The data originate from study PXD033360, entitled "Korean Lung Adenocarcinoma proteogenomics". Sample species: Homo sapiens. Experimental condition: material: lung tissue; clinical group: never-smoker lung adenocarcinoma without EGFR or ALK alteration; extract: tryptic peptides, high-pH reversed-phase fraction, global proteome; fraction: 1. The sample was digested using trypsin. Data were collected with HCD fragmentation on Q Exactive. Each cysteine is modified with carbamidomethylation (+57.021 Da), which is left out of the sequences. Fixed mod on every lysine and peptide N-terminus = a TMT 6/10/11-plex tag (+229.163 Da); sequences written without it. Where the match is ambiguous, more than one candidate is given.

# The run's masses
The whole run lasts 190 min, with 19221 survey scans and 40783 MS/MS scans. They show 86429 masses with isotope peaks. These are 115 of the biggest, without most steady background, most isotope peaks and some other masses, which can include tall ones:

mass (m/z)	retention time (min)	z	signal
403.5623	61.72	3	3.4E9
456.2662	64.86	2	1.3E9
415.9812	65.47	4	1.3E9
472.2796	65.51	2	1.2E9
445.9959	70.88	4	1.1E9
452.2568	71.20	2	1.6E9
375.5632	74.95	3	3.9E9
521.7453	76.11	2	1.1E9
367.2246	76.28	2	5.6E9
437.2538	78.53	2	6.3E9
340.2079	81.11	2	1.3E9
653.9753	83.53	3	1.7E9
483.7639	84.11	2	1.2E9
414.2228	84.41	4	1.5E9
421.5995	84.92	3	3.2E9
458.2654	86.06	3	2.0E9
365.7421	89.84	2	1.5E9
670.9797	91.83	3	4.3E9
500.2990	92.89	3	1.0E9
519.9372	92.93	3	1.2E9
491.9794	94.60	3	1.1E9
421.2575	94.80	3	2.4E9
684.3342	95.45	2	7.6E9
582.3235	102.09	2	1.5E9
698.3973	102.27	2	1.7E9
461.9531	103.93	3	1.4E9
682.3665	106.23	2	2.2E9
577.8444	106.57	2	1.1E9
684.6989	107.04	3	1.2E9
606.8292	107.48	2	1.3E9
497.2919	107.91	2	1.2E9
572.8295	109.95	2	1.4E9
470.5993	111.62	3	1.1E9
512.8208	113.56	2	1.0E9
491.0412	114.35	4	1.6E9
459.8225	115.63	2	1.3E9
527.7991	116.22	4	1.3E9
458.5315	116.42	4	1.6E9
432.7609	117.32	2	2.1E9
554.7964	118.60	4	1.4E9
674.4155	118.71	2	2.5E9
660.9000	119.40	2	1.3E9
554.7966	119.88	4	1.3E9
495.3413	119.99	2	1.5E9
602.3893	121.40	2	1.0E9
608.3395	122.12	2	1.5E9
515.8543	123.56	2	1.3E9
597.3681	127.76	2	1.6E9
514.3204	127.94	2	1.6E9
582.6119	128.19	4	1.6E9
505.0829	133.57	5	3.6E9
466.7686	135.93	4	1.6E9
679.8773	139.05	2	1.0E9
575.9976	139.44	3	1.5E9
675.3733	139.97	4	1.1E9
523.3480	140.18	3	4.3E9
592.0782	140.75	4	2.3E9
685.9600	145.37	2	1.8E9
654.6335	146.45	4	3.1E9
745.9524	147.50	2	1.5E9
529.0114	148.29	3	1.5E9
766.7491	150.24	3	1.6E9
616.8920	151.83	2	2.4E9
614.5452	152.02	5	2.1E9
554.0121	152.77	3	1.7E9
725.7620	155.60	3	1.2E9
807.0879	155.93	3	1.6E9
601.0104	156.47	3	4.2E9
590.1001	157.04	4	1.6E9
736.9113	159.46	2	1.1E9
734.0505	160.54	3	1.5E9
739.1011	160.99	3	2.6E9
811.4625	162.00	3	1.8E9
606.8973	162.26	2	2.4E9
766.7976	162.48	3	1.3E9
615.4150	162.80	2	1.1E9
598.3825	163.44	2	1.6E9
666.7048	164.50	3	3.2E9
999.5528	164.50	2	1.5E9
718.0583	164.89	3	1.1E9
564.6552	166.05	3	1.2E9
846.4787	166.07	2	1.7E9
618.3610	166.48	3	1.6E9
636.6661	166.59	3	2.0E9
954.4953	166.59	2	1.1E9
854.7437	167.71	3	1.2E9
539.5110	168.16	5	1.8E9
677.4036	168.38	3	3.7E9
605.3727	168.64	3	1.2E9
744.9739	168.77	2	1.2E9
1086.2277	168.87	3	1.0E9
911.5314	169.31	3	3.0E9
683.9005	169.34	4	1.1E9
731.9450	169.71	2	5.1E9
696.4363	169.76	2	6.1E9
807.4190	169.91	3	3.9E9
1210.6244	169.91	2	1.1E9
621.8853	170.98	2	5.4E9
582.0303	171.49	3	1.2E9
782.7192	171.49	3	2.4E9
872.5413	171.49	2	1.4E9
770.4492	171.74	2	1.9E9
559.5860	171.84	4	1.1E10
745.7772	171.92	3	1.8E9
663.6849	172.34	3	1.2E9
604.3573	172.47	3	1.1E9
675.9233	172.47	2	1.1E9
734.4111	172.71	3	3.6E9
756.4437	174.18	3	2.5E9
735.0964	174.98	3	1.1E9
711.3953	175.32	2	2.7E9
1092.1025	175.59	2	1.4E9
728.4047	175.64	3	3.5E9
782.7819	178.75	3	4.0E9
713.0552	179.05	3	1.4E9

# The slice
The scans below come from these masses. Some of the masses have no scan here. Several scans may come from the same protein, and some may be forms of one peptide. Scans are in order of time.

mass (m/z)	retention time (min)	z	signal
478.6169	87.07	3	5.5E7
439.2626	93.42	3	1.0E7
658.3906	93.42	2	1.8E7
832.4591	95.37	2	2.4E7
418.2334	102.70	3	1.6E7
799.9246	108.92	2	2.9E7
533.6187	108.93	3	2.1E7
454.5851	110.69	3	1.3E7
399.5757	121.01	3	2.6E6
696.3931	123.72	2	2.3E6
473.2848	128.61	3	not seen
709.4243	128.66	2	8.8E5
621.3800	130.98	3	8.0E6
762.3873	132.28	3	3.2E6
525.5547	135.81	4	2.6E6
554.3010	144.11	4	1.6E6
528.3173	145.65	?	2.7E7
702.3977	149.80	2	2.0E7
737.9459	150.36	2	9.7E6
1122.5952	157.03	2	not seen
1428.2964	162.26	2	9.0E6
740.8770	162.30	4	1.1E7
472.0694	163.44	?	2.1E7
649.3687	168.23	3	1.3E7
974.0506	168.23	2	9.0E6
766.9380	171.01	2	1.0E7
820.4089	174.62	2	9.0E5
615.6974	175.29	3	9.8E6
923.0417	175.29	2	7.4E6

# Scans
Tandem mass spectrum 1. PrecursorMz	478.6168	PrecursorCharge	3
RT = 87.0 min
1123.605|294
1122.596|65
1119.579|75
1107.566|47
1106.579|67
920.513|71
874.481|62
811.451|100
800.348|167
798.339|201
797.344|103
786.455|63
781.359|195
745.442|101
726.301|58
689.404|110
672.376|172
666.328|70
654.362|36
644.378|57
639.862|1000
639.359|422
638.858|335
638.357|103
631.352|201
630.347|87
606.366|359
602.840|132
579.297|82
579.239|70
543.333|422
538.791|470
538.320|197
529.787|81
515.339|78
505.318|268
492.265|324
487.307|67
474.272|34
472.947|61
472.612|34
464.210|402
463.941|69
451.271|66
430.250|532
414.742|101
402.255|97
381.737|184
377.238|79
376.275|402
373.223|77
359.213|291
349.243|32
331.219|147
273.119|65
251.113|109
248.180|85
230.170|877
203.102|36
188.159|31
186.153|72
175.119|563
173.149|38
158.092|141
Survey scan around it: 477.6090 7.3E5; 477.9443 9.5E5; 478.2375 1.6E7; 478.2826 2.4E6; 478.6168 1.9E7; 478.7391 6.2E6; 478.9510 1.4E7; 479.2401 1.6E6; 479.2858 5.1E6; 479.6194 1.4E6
Matched peaks: 376.275 y1 | 505.318 y2 | 606.366 y3 | 381.737 y4^2 | 538.320 y7^2 | 359.213 b1 | 430.250 b2 | 543.333 b3 | 672.376 b4 | 414.742 b5^2 | 529.787 b7^2 | 487.307 y2-H2O | 745.442 y4-NH3 | 373.223 y4-NH3^2 | 874.481 y5-NH3 | 654.362 b4-H2O | 811.451 b5-NH3 | 331.219 a1 | 402.255 a2 | 515.339 a3 | 644.378 a4 | 472.612 precursor-H2O^3 | 230.170 intact tag
Peptide candidates:
- EALERTEK: 0.99

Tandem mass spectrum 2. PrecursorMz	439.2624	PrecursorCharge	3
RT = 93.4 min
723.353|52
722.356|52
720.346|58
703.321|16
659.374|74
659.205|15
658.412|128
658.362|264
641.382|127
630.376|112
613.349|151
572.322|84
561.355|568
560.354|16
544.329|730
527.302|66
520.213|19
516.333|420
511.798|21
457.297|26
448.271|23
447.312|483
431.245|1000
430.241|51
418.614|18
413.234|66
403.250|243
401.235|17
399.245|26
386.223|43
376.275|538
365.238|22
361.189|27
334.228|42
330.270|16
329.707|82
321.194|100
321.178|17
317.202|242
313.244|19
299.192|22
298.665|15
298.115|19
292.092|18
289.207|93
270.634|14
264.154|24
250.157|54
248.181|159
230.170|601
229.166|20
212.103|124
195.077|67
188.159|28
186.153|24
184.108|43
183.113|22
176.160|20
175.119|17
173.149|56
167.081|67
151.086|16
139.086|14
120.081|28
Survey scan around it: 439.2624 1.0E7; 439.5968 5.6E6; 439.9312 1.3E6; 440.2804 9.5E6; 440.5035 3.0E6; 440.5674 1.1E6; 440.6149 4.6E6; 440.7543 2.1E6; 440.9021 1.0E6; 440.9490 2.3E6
Matched peaks: 376.275 y1 | 447.312 y2 | 561.355 y3 | 658.412 y4 | 329.707 y4^2 | 317.202 b1 | 431.245 b2 | 544.329 b3 | 641.382 y4-NH3 | 321.194 y4-NH3^2 | 413.234 b2-H2O | 527.302 b3-NH3 | 289.207 a1 | 403.250 a2 | 516.333 a3 | 184.108 int. NP-CO | 212.103 int. NP | 230.170 intact tag
Peptide candidates:
- SNLNPNAK: 0.99

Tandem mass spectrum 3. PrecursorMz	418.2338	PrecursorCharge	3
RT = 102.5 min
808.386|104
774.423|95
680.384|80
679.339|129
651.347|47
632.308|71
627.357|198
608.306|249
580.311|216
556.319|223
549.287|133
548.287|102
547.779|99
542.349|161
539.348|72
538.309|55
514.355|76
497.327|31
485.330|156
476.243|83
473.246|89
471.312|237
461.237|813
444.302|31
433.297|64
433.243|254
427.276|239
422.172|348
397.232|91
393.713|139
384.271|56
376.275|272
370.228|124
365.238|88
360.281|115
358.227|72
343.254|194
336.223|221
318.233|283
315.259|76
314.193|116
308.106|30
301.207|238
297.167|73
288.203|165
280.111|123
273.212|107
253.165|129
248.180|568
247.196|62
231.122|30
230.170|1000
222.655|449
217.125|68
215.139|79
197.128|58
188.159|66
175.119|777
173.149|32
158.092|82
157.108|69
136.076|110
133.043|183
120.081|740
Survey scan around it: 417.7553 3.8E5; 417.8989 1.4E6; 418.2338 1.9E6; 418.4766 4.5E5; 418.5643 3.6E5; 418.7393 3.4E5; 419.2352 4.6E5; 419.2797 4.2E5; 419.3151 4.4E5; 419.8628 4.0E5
Matched peaks: 175.119 y1 | 444.302 y3 | 222.655 y3^2 | 476.243 y7^2 | 301.207 b1 | 461.237 b2 | 608.306 b3 | 679.339 b4 | 808.386 b5 | 157.108 y1-H2O | 158.092 y1-NH3 | 314.193 y2-NH3 | 427.276 y3-NH3 | 556.319 y4-NH3 | 627.357 y5-NH3 | 774.423 y6-NH3 | 273.212 a1 | 433.243 a2 | 580.311 a3 | 651.347 a4 | 280.111 int. CF-CO | 308.106 int. CF | 120.081 immonium F | 133.043 immonium C(cam) | 230.170 intact tag
Peptide candidates:
- ACFAELRR isolated at M+1: 0.99

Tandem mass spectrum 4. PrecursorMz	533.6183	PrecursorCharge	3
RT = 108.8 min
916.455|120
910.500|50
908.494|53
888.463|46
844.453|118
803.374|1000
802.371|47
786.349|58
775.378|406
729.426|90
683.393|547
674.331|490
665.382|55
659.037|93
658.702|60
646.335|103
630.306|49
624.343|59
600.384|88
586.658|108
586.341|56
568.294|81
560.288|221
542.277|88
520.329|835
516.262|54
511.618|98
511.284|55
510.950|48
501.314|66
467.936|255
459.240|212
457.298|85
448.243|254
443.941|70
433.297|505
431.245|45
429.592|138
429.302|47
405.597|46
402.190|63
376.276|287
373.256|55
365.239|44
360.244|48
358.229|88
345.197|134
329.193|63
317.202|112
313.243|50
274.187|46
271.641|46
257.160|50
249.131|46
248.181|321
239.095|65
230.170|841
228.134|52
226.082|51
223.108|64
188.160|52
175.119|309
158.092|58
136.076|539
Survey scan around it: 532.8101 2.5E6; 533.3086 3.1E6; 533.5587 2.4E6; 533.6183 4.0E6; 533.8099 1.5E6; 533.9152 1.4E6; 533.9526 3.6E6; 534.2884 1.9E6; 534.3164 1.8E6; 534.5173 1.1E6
Matched peaks: 376.276 y1 | 433.297 y2 | 520.329 y3 | 683.393 y4 | 345.197 b1 | 459.240 b2 | 560.288 b3 | 674.331 b4 | 803.374 b5 | 916.455 b6 | 665.382 y4-H2O | 908.494 y6-NH3 | 511.284 y7-H2O^2 | 542.277 b3-H2O | 786.349 b5-NH3 | 317.202 a1 | 431.245 a2 | 646.335 a4 | 775.378 a5 | 888.463 a6 | 136.076 immonium Y | 230.170 intact tag
Peptide candidates:
- DNTNEIYSGK: 0.99

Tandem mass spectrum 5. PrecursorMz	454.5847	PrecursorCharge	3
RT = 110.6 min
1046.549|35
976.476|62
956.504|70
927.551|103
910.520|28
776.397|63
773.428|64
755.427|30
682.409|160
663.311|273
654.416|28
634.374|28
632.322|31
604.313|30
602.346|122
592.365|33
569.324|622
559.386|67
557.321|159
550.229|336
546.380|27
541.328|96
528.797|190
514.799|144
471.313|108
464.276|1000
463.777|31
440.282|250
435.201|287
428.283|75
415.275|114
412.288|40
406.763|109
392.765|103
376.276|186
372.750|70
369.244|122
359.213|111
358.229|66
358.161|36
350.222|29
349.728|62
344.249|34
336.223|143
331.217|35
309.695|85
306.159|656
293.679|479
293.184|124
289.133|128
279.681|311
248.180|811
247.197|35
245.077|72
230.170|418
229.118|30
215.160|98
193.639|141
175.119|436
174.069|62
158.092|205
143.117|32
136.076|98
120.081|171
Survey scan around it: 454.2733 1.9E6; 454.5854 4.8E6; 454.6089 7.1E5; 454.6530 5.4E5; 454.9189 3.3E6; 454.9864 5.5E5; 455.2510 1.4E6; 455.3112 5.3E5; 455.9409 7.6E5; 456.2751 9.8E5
Matched peaks: 175.119 y1 | 306.159 y2 | 435.201 y3 | 550.229 y4 | 663.311 y5 | 776.397 y6 | 976.476 y8 | 193.639 b1^2 | 293.679 b3^2 | 350.222 b4^2 | 406.763 b5^2 | 927.551 b6 | 464.276 b6^2 | 528.797 b7^2 | 158.092 y1-NH3 | 289.133 y2-NH3 | 440.282 b2-NH3 | 569.324 b3-NH3 | 682.409 b4-NH3 | 910.520 b6-NH3 | 229.118 int. LD | 245.077 int. DE | 358.161 int. LDE | 230.170 intact tag
Peptide candidates:
- RAEILDEMR: 0.99

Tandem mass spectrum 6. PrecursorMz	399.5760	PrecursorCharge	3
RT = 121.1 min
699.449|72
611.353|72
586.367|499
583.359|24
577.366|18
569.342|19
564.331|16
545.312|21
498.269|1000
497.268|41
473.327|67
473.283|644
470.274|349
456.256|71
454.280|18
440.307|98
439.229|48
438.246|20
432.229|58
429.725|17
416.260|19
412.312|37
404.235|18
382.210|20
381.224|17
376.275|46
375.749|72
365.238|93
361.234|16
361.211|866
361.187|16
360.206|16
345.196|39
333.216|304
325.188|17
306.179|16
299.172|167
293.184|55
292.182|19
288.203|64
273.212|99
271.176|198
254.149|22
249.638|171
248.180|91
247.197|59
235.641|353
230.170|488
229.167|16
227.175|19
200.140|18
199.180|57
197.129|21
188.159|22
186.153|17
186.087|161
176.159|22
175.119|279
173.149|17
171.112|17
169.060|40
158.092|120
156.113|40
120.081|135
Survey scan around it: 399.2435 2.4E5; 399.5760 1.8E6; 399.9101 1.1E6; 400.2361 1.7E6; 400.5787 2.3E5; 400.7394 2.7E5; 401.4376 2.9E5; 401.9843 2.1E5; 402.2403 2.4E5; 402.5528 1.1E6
Matched peaks: 175.119 y1 | 288.203 y2 | 416.260 y3 | 473.283 y4 | 586.367 y5 | 699.449 y6 | 361.211 b1 | 498.269 b2 | 249.638 b2^2 | 611.353 b3 | 306.179 b3^2 | 158.092 y1-NH3 | 271.176 y2-NH3 | 456.256 y4-NH3 | 569.342 y5-NH3 | 333.216 a1 | 470.274 a2 | 583.359 a3 | 171.112 int. LG | 186.087 int. GQ | 199.180 int. LL-CO | 227.175 int. LL | 299.172 int. LGQ | 230.170 intact tag
Peptide candidates:
- MHLLGQLR: 0.99

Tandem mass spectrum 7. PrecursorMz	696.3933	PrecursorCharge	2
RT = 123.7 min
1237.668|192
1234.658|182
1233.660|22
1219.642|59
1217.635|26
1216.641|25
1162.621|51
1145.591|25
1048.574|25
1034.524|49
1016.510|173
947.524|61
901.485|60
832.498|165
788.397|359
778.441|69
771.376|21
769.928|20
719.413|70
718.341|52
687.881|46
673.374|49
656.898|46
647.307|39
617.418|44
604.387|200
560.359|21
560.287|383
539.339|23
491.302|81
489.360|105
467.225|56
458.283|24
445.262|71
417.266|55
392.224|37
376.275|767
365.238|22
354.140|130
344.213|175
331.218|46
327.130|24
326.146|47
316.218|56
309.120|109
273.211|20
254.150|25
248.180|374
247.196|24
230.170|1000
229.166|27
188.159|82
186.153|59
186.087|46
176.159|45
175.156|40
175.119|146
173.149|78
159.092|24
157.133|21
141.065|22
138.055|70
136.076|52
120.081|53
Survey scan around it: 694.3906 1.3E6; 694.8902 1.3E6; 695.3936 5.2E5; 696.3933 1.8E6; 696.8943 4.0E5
Matched peaks: 376.275 y1 | 491.302 y2 | 604.387 y3 | 719.413 y4 | 832.498 y5 | 947.524 y6 | 1048.574 y7 | 344.213 b1 | 445.262 b2 | 560.287 b3 | 673.374 b4 | 788.397 b5 | 901.485 b6 | 1016.510 b7 | 771.376 b5-NH3 | 316.218 a1 | 417.266 a2 | 687.881 precursor-NH3^2 | 230.170 intact tag
Peptide candidates:
- NTDLDLDK: 0.99

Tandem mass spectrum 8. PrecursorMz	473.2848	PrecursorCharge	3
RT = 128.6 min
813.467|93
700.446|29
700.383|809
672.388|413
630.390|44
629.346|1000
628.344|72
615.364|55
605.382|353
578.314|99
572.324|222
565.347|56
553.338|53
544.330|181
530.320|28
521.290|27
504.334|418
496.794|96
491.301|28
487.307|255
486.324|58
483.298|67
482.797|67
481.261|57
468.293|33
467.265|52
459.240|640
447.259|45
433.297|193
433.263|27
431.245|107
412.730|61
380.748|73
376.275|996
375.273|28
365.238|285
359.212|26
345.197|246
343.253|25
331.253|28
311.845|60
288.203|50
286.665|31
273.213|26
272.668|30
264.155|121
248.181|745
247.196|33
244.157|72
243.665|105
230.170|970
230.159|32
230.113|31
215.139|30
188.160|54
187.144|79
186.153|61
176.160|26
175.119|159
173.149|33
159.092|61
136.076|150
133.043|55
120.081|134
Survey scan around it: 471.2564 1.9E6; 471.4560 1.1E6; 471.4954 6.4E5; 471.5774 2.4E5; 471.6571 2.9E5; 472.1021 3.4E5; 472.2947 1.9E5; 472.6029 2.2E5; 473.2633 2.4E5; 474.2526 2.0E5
Matched peaks: 376.275 y1 | 504.334 y2 | 605.382 y3 | 345.197 b1 | 459.240 b2 | 572.324 b3 | 629.346 b4 | 700.383 b5 | 813.467 b6 | 486.324 y2-H2O | 487.307 y2-NH3 | 244.157 y2-NH3^2 | 431.245 a2 | 544.330 a3 | 672.388 a5 | 187.144 int. LT-CO | 215.139 int. LT | 230.113 int. TQ | 230.170 intact tag
Peptide candidates:
- DNLGALTQK: 0.99

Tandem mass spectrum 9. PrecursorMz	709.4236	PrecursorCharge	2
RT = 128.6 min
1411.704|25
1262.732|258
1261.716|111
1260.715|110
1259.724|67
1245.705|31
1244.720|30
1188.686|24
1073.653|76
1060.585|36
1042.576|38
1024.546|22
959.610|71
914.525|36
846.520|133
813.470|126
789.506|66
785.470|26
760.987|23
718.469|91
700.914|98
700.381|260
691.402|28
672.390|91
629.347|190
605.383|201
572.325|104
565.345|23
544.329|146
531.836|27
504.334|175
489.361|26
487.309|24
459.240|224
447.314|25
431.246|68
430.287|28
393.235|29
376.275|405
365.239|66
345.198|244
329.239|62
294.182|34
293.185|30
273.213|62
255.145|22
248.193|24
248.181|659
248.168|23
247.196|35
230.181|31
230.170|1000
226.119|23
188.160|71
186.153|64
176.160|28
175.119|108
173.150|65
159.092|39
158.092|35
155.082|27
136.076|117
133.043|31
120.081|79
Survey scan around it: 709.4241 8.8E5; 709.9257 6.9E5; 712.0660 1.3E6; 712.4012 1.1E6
Same neutral mass as scan 8, in a different charge state and at about the same time. The peaks in common include that scan's b2, b3, b4, b5, b6, y1, y2 and y3.
Matched peaks: 376.275 y1 | 504.334 y2 | 605.383 y3 | 718.469 y4 | 789.506 y5 | 846.520 y6 | 959.610 y7 | 1073.653 y8 | 345.198 b1 | 459.240 b2 | 572.325 b3 | 629.347 b4 | 700.381 b5 | 813.470 b6 | 1042.576 b8 | 487.309 y2-NH3 | 431.246 a2 | 544.329 a3 | 672.390 a5 | 785.470 a6 | 700.914 precursor-NH3^2 | 230.170 intact tag
Peptide candidates:
- DNLGALTQK: 0.99

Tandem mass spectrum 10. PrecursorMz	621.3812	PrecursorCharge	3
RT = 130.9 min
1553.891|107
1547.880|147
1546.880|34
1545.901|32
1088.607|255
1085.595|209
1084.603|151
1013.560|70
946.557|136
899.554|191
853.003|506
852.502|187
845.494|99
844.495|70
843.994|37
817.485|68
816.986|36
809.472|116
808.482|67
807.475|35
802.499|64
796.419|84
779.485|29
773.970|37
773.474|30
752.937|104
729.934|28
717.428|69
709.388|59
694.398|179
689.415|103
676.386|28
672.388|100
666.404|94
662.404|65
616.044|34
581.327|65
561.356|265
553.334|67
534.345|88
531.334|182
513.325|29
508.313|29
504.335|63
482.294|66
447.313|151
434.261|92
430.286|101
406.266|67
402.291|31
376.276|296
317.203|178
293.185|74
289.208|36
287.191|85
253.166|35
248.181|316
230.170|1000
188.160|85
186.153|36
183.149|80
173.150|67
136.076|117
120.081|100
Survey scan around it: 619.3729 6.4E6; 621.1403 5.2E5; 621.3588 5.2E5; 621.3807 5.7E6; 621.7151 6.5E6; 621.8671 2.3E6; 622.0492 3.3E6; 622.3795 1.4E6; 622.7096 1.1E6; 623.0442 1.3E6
Matched peaks: 376.276 y1 | 504.335 y2 | 561.356 y3 | 689.415 y4 | 802.499 y5 | 899.554 y6 | 666.404 y9^2 | 773.474 y11^2 | 317.203 b1 | 430.286 b2 | 531.334 b3 | 694.398 b4 | 807.475 b5 | 482.294 b6^2 | 672.388 y4-NH3 | 513.325 b3-H2O | 676.386 b4-H2O | 946.557 b6-NH3 | 289.208 a1 | 402.291 a2 | 779.485 a5 | 136.076 immonium Y | 230.170 intact tag | 773.970 y11^2+i
Peptide candidates:
- SLTYLRPLQGQK: 0.99

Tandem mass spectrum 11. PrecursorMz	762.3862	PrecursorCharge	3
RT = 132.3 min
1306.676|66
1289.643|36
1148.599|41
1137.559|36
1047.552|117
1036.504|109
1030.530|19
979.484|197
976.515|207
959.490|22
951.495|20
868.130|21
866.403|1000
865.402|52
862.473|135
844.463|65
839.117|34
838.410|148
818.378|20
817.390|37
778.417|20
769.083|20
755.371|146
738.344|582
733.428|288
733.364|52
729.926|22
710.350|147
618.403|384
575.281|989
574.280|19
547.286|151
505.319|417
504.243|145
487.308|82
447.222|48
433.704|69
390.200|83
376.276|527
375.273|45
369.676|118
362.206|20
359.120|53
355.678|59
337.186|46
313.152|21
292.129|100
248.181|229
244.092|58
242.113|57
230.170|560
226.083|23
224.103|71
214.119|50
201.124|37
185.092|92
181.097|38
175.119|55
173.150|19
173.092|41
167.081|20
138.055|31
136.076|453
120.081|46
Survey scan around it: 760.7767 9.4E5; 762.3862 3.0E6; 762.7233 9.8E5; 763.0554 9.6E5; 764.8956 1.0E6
Matched peaks: 376.276 y1 | 505.319 y2 | 618.403 y3 | 733.428 y4 | 862.473 y5 | 976.515 y6 | 1047.552 y7 | 1148.599 y8 | 1306.676 y10 | 390.200 b1 | 447.222 b2 | 504.243 b3 | 575.281 b4 | 738.344 b5 | 866.403 b6 | 979.484 b7 | 1036.504 b8 | 1137.559 b9 | 487.308 y2-H2O | 844.463 y5-H2O | 959.490 y6-NH3 | 1030.530 y7-NH3 | 1289.643 y10-NH3 | 362.206 a1 | 547.286 a4 | 710.350 a5 | 838.410 a6 | 951.495 a7 | 173.092 int. TA | 226.083 int. NE-H2O | 244.092 int. NE | 292.129 int. YQ | 359.120 int. NED | 136.076 immonium Y | 230.170 intact tag
Peptide candidates:
- CGGAYQIGTTANEDLEK: 0.99

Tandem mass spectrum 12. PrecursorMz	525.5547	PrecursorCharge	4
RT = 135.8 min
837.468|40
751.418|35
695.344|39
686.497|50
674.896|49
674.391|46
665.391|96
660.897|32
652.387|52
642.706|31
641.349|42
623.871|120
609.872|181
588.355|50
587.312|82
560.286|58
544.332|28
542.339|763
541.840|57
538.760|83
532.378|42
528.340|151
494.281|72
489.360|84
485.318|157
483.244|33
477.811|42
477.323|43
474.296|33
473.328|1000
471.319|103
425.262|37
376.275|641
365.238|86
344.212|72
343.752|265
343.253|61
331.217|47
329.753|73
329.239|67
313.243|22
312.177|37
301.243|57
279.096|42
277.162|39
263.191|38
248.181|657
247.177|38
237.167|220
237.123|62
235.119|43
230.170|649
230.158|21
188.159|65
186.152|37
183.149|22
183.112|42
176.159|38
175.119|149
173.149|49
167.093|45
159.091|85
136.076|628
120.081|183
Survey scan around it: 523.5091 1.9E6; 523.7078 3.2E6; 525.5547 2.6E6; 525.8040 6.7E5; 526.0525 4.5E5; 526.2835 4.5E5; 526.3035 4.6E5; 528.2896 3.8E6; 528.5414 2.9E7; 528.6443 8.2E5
Matched peaks: 376.275 y1 | 473.328 y2 | 237.167 y2^2 | 588.355 y3 | 751.418 y4 | 329.239 b1 | 686.497 b2 | 343.752 b2^2 | 485.318 b4^2 | 542.339 b5^2 | 623.871 b6^2 | 674.391 b7^2 | 665.391 b7-H2O^2 | 301.243 a1 | 279.096 int. YD | 136.076 immonium Y | 159.091 immonium W | 230.170 intact tag | 674.896 b7^2+i
Peptide candidates:
- VKPWNYTYDPK isolated at M+1: 0.99

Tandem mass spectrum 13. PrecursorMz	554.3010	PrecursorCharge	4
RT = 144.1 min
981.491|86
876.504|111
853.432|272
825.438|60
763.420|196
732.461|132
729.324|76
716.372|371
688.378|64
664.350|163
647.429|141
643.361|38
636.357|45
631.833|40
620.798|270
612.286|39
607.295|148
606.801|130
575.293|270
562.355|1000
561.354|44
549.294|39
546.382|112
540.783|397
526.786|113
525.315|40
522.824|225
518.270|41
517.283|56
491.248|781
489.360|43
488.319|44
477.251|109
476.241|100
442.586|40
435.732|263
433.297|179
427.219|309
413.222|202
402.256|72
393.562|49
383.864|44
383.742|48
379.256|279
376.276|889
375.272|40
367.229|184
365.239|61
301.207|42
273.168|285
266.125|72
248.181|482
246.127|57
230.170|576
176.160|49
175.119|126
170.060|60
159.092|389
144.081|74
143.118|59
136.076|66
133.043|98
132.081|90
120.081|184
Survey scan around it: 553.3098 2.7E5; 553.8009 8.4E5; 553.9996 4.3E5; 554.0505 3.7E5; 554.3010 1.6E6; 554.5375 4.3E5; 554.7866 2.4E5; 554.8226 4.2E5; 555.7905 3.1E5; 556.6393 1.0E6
Matched peaks: 376.276 y1 | 562.355 y2 | 732.461 y4 | 367.229 b1 | 716.372 b3 | 853.432 b4 | 427.219 b4^2 | 981.491 b5 | 491.248 b5^2 | 540.783 b6^2 | 620.798 b7^2 | 273.168 y2-NH3^2 | 612.286 b7-NH3^2 | 525.315 a2 | 688.378 a3 | 825.438 a4 | 266.125 int. HQ | 133.043 immonium C(cam) | 136.076 immonium Y | 159.092 immonium W | 230.170 intact tag
Peptide candidates:
- HWYHQVCLQGLWK isolated at M+1: 0.98

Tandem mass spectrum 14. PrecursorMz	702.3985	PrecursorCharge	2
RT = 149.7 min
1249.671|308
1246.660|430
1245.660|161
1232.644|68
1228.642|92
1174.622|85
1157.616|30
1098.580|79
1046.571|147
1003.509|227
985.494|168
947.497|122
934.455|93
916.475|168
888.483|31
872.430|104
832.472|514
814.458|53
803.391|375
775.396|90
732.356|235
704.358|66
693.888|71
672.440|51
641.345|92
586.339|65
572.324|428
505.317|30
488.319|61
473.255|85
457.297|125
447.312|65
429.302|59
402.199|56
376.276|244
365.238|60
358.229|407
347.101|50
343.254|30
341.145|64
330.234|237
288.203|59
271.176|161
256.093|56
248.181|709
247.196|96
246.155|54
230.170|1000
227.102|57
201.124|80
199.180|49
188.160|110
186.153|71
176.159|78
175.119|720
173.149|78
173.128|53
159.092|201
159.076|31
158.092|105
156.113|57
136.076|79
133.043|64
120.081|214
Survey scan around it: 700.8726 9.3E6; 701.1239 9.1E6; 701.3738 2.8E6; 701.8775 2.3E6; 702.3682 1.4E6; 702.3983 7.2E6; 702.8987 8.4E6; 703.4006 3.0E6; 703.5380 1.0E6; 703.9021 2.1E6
Matched peaks: 175.119 y1 | 288.203 y2 | 488.319 y4 | 672.440 y6 | 832.472 y7 | 947.497 y8 | 1046.571 y9 | 358.229 b1 | 457.297 b2 | 572.324 b3 | 732.356 b4 | 803.391 b5 | 916.475 b6 | 1003.509 b7 | 158.092 y1-NH3 | 271.176 y2-NH3 | 814.458 y7-H2O | 985.494 b7-H2O | 1098.580 b8-H2O | 330.234 a1 | 429.302 a2 | 704.358 a4 | 775.396 a5 | 888.483 a6 | 693.888 precursor-NH3^2 | 173.128 int. LS-CO | 201.124 int. LS | 347.101 int. DCA | 133.043 immonium C(cam) | 230.170 intact tag
Peptide candidates:
- QVDCALSLIR: 0.99

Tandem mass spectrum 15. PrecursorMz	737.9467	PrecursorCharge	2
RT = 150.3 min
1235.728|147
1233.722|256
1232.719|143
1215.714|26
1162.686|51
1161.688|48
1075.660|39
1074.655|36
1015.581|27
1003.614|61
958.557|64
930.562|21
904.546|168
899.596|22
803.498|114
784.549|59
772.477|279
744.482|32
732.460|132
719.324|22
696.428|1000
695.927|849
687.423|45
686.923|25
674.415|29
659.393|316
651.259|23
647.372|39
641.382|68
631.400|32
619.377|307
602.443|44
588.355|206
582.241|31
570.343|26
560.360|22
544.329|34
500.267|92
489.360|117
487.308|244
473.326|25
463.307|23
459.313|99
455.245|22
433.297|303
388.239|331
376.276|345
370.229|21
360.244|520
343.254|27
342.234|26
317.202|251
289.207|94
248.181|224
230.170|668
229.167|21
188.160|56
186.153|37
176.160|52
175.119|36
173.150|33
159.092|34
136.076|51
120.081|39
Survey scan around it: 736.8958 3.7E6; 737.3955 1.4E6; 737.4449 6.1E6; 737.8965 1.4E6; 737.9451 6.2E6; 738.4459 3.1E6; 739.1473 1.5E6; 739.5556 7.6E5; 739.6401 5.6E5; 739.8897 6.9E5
Matched peaks: 376.276 y1 | 473.326 y2 | 687.423 y4 | 544.329 y8^2 | 317.202 b1 | 388.239 b2 | 487.308 b3 | 588.355 b4 | 370.229 b2-H2O | 570.343 b4-H2O | 289.207 a1 | 360.244 a2 | 459.313 a3 | 560.360 a4 | 230.170 intact tag
Peptide candidates:
- SAVTTVVN(deam)PK: 0.90

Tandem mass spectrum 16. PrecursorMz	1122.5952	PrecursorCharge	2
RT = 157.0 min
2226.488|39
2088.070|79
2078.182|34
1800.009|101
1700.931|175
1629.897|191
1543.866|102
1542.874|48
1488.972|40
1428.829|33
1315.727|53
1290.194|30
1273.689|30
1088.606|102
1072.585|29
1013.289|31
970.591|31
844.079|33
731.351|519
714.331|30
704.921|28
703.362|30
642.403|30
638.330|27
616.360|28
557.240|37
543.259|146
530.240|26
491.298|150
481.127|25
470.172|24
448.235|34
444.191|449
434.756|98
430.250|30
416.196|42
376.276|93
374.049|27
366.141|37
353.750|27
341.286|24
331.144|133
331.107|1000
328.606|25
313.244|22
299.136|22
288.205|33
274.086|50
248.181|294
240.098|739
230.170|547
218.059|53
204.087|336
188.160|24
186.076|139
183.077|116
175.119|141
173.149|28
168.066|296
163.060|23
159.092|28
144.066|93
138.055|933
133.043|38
Matched peaks: no assignments
Peptide candidates: no confident match

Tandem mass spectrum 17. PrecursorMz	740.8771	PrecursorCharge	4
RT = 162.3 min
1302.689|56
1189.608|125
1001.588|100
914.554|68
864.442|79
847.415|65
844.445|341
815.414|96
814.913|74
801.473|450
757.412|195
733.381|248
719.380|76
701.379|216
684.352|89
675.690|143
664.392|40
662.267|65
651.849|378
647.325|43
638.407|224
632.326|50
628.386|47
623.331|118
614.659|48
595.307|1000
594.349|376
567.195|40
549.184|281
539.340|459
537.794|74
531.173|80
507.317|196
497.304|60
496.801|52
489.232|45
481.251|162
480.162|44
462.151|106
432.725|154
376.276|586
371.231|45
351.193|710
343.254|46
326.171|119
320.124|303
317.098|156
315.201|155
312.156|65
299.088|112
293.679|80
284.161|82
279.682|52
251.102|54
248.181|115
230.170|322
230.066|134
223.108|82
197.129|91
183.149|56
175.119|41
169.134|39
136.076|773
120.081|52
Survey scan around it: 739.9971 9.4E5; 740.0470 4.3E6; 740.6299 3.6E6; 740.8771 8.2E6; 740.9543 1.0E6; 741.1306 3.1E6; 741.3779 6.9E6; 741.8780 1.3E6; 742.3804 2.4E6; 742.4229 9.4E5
Matched peaks: 376.276 y1 | 507.317 y2 | 594.349 y3 | 757.412 y4 | 844.445 y5 | 293.679 b3^2 | 701.379 b4 | 351.193 b4^2 | 864.442 b5 | 432.725 b5^2 | 481.251 b6^2 | 537.794 b7^2 | 1189.608 b8 | 595.307 b8^2 | 1302.689 b9 | 651.849 b9^2 | 733.381 b10^2 | 814.913 b11^2 | 684.352 b4-NH3 | 847.415 b5-NH3 | 223.108 int. SY-CO | 251.102 int. SY | 326.171 int. PID | 489.232 int. DYPI | 136.076 immonium Y | 230.170 intact tag | 815.414 b11^2+i
Peptide candidates:
- RAEDYPIDLYYLM(ox)DLSYSMK: 0.99

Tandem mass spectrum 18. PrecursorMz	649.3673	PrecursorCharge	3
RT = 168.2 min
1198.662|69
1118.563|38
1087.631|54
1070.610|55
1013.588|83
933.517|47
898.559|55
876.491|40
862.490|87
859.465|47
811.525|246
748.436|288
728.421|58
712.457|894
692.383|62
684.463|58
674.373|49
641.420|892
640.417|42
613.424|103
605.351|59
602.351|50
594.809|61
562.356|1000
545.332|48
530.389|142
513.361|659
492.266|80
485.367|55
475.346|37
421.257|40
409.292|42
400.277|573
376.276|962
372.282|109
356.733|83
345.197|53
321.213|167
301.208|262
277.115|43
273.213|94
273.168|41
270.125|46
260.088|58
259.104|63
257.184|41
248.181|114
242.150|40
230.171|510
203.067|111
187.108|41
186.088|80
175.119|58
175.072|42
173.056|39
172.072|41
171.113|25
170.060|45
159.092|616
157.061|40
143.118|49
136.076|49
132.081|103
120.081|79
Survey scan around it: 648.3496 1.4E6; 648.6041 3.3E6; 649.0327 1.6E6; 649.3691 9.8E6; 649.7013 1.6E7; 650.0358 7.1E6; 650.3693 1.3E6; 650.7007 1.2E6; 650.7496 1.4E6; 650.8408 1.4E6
Matched peaks: 376.276 y1 | 562.356 y2 | 748.436 y3 | 876.491 y4 | 933.517 y5 | 301.208 b1 | 400.277 b2 | 513.361 b3 | 641.420 b4 | 712.457 b5 | 811.525 b6 | 898.559 b7 | 1013.588 b8 | 1070.610 b9 | 1198.662 b10 | 545.332 y2-NH3 | 273.168 y2-NH3^2 | 859.465 y4-NH3 | 273.213 a1 | 372.282 a2 | 485.367 a3 | 613.424 a4 | 684.463 a5 | 143.118 int. AV-CO | 171.113 int. AV | 173.056 int. DG | 175.072 int. SD-CO | 186.088 int. GQ | 187.108 int. VS | 203.067 int. SD | 242.150 int. LQ | 260.088 int. SDG | 159.092 immonium W | 230.171 intact tag
Peptide candidates:
- AVLQAVSDGQWWK: 0.99

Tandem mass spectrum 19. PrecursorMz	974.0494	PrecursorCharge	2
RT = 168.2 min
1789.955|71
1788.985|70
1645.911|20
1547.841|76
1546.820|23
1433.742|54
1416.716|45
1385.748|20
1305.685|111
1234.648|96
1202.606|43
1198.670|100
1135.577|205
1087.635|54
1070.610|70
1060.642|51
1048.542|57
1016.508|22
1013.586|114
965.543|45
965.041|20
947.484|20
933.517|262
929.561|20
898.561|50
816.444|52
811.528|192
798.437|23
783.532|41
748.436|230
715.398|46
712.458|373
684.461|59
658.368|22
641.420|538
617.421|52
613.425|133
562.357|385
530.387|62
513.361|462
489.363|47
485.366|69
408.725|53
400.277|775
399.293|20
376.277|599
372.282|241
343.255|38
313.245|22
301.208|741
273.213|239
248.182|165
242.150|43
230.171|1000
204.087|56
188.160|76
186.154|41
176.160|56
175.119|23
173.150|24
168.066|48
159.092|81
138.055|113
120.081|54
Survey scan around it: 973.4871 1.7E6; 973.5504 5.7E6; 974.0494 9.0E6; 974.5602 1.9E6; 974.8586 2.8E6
Matched peaks: 376.277 y1 | 562.357 y2 | 748.436 y3 | 933.517 y5 | 1048.542 y6 | 1135.577 y7 | 1234.648 y8 | 1305.685 y9 | 1433.742 y10 | 1546.820 y11 | 301.208 b1 | 400.277 b2 | 513.361 b3 | 641.420 b4 | 712.458 b5 | 811.528 b6 | 898.561 b7 | 1013.586 b8 | 1070.610 b9 | 1198.670 b10 | 1416.716 y10-NH3 | 273.213 a1 | 372.282 a2 | 485.366 a3 | 613.425 a4 | 684.461 a5 | 783.532 a6 | 965.041 precursor-NH3^2 | 242.150 int. LQ | 159.092 immonium W | 230.171 intact tag | 965.543 precursor-NH3^2+i
Peptide candidates:
- AVLQAVSDGQWWK isolated at M+1: 0.99

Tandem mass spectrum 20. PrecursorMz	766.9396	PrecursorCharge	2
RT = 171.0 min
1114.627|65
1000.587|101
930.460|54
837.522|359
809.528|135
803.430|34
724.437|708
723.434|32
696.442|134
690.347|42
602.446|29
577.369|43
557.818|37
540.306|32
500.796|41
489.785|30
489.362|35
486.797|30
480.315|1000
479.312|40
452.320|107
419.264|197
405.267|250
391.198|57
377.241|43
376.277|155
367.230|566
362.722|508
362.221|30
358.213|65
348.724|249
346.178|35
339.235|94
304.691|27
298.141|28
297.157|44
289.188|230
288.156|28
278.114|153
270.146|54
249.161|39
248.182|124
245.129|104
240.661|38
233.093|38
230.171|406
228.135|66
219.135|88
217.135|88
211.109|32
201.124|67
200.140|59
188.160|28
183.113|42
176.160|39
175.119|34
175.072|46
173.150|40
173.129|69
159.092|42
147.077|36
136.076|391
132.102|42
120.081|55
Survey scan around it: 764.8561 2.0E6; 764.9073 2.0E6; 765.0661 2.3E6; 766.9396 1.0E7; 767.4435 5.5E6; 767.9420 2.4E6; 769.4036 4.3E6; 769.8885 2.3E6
Matched peaks: 132.102 y1 | 219.135 y2 | 367.230 b1 | 480.315 b2 | 577.369 b3 | 724.437 b4 | 837.522 b5 | 419.264 b5^2 | 1000.587 b6 | 500.796 b6^2 | 1114.627 b7 | 557.818 b7^2 | 201.124 y2-H2O | 288.156 y3-H2O | 339.235 a1 | 452.320 a2 | 696.442 a4 | 809.528 a5 | 147.077 int. SS-CO | 175.072 int. SS | 200.140 int. NL-CO | 217.135 int. PF-CO | 228.135 int. NL | 245.129 int. PF | 278.114 int. YN | 358.213 int. LPF | 391.198 int. IYN | 120.081 immonium F | 136.076 immonium Y | 230.171 intact tag
Peptide candidates:
- HLPFIYNLSSI: 0.99

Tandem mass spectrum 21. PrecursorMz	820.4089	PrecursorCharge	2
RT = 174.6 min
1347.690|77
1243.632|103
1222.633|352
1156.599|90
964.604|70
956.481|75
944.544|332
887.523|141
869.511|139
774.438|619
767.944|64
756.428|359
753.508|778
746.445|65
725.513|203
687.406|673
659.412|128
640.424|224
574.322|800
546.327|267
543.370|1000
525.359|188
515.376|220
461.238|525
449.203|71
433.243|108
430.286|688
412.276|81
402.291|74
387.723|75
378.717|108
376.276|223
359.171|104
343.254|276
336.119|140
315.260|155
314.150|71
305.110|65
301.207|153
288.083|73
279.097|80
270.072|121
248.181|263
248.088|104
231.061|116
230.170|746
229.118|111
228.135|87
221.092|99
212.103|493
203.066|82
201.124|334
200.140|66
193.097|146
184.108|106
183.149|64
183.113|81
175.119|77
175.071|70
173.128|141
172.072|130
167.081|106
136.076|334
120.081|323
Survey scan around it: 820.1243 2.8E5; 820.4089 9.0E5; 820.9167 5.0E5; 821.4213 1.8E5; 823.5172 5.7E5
Matched peaks: 248.088 y2 | 305.110 y3 | 301.207 b1 | 461.238 b2 | 574.322 b3 | 687.406 b4 | 774.438 b5 | 887.523 b6 | 944.544 b7 | 1222.633 b9 | 231.061 y2-NH3 | 288.083 y3-NH3 | 756.428 b5-H2O | 869.511 b6-H2O | 433.243 a2 | 546.327 a3 | 659.412 a4 | 746.445 a5 | 336.119 int. GYD | 449.203 int. LGYD | 136.076 immonium Y | 230.170 intact tag
Peptide candidates:
- ACLISLGYDIGND: 0.90

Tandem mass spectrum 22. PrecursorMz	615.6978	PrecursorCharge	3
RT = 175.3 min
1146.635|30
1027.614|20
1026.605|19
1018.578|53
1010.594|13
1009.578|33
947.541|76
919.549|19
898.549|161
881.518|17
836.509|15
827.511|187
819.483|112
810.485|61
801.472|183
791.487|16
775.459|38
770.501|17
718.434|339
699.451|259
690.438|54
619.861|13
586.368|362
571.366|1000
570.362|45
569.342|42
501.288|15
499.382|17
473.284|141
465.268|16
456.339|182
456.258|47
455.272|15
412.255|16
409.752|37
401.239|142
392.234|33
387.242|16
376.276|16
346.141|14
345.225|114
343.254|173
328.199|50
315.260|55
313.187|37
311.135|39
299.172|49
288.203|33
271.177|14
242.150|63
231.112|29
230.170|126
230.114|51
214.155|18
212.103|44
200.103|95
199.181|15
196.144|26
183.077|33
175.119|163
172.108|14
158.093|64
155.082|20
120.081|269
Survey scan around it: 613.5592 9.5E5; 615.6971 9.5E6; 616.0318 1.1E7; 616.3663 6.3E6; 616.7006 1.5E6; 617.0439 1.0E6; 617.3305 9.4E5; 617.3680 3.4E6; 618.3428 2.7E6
Matched peaks: 175.119 y1 | 288.203 y2 | 345.225 y3 | 473.284 y4 | 586.368 y5 | 699.451 y6 | 827.511 y7 | 898.549 y8 | 1026.605 y9 | 343.254 b1 | 456.339 b2 | 571.366 b3 | 718.434 b4 | 819.483 b5 | 947.541 b6 | 1018.578 b7 | 1146.635 b8 | 158.093 y1-NH3 | 271.177 y2-NH3 | 328.199 y3-NH3 | 455.272 y4-H2O | 456.258 y4-NH3 | 569.342 y5-NH3 | 810.485 y7-NH3 | 881.518 y8-NH3 | 1009.578 y9-NH3 | 801.472 b5-H2O | 315.260 a1 | 690.438 a4 | 791.487 a5 | 919.549 a6 | 172.108 int. QA-CO | 200.103 int. QA | 212.103 int. TQ-H2O | 214.155 int. QI-CO | 230.114 int. TQ | 242.150 int. QI | 299.172 int. LQG | 313.187 int. AQI | 412.255 int. ILQG | 120.081 immonium F | 230.170 intact tag | 1027.614 y9+i
Peptide candidates:
- LLDFTQAQILQGLR: 0.99

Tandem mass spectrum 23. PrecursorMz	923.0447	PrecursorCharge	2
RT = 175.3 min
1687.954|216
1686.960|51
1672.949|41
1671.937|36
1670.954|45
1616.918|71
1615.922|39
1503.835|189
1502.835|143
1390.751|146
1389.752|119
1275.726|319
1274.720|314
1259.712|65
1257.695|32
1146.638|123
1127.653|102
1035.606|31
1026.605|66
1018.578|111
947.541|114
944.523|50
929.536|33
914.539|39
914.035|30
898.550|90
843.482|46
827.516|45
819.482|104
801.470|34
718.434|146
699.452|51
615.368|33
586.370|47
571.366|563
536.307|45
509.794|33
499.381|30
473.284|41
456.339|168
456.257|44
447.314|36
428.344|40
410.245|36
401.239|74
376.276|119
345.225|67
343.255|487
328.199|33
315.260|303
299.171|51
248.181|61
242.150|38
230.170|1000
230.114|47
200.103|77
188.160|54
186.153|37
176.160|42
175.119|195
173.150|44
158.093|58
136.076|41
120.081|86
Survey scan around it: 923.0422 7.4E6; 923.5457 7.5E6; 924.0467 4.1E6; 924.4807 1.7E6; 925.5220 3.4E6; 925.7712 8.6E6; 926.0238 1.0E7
The same neutral mass as scan 22, at another charge and at about the same time. The peaks in common include scan 22's y1, y3, y4, y5, y6, y7, y8 and y9.
Matched peaks: 175.119 y1 | 345.225 y3 | 473.284 y4 | 586.370 y5 | 699.452 y6 | 827.516 y7 | 898.550 y8 | 1026.605 y9 | 1127.653 y10 | 1274.720 y11 | 1389.752 y12 | 1502.835 y13 | 343.255 b1 | 456.339 b2 | 571.366 b3 | 718.434 b4 | 819.482 b5 | 947.541 b6 | 1018.578 b7 | 1146.638 b8 | 1259.712 b9 | 158.093 y1-NH3 | 328.199 y3-NH3 | 456.257 y4-NH3 | 1257.695 y11-NH3 | 801.470 b5-H2O | 929.536 b6-H2O | 315.260 a1 | 428.344 a2 | 914.035 precursor-H2O^2 | 914.539 precursor-NH3^2 | 200.103 int. QA | 230.114 int. TQ | 242.150 int. QI | 299.171 int. LQG | 120.081 immonium F | 230.170 intact tag | 1275.726 y11+i | 1390.751 y12+i | 1503.835 y13+i
Peptide candidates:
- LLDFTQAQILQGLR: 0.99

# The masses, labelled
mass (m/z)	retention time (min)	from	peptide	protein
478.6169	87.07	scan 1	EALERTEK	ACTN1
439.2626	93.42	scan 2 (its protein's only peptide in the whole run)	SNLNPNAK	PAIP2 (rests on one peptide)
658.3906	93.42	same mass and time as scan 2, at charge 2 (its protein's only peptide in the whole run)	SNLNPNAK	PAIP2 (rests on one peptide)
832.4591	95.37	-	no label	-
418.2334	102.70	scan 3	ACFAELRR isolated at M+1	OAS3
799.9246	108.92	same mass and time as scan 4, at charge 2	DNTNEIYSGK	ITGB1
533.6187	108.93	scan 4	DNTNEIYSGK	ITGB1
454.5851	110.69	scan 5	RAEILDEMR	OAS3
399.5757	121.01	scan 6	MHLLGQLR	OAS3
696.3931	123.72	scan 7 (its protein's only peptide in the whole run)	NTDLDLDK	MED17 (rests on one peptide)
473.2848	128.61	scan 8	DNLGALTQK	ACTN1
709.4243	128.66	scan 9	DNLGALTQK	ACTN1
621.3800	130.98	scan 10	SLTYLRPLQGQK	NBAS
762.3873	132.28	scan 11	CGGAYQIGTTANEDLEK	NBAS
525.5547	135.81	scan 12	VKPWNYTYDPK isolated at M+1	GYG1
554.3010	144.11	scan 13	HWYHQVCLQGLWK isolated at M+1	OAS3
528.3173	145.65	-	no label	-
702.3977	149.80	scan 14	QVDCALSLIR	NBAS
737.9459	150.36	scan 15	SAVTTVVN(deam)PK	ITGB1
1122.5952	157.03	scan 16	no label	-
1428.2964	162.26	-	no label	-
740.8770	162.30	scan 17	RAEDYPIDLYYLM(ox)DLSYSMK	ITGB1
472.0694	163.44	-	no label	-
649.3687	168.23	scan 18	AVLQAVSDGQWWK	NBAS
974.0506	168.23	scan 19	AVLQAVSDGQWWK isolated at M+1	NBAS
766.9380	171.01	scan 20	HLPFIYNLSSI	GYG1
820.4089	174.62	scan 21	ACLISLGYDIGND	ACTN1
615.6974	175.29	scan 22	LLDFTQAQILQGLR	NBAS
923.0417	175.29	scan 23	LLDFTQAQILQGLR	NBAS

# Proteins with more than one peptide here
- Scans 1, 8, 9 and 21: 3 peptides of Alpha-actinin-1 (ACTN1, P12814). These scans cover residues 484-492, 495-502 and 773-785 of its 892 residues.
- Scans 3, 5, 6 and 13: 4 peptides of 2'-5'-oligoadenylate synthase 3 (OAS3, Q9Y6K5). These scans cover residues 208-220, 493-501, 581-588 and 685-692 of its 1087 residues.
- Scans 4, 15 and 17: 3 peptides of Integrin beta-1 (ITGB1, P05556). These scans cover residues 137-156, 542-551 and 785-794 of its 798 residues.
- Scans 10, 11, 14, 18, 19, 22 and 23: 5 peptides of NBAS subunit of NRZ tethering complex (NBAS, A2RRP1). These scans cover residues 859-868, 1427-1439, 1441-1469 and 1639-1652 of its 2371 residues.
- Scans 12 and 20: 2 peptides of Glycogenin-1 (GYG1, P46976). These scans cover residues 182-192 and 217-227 of its 350 residues.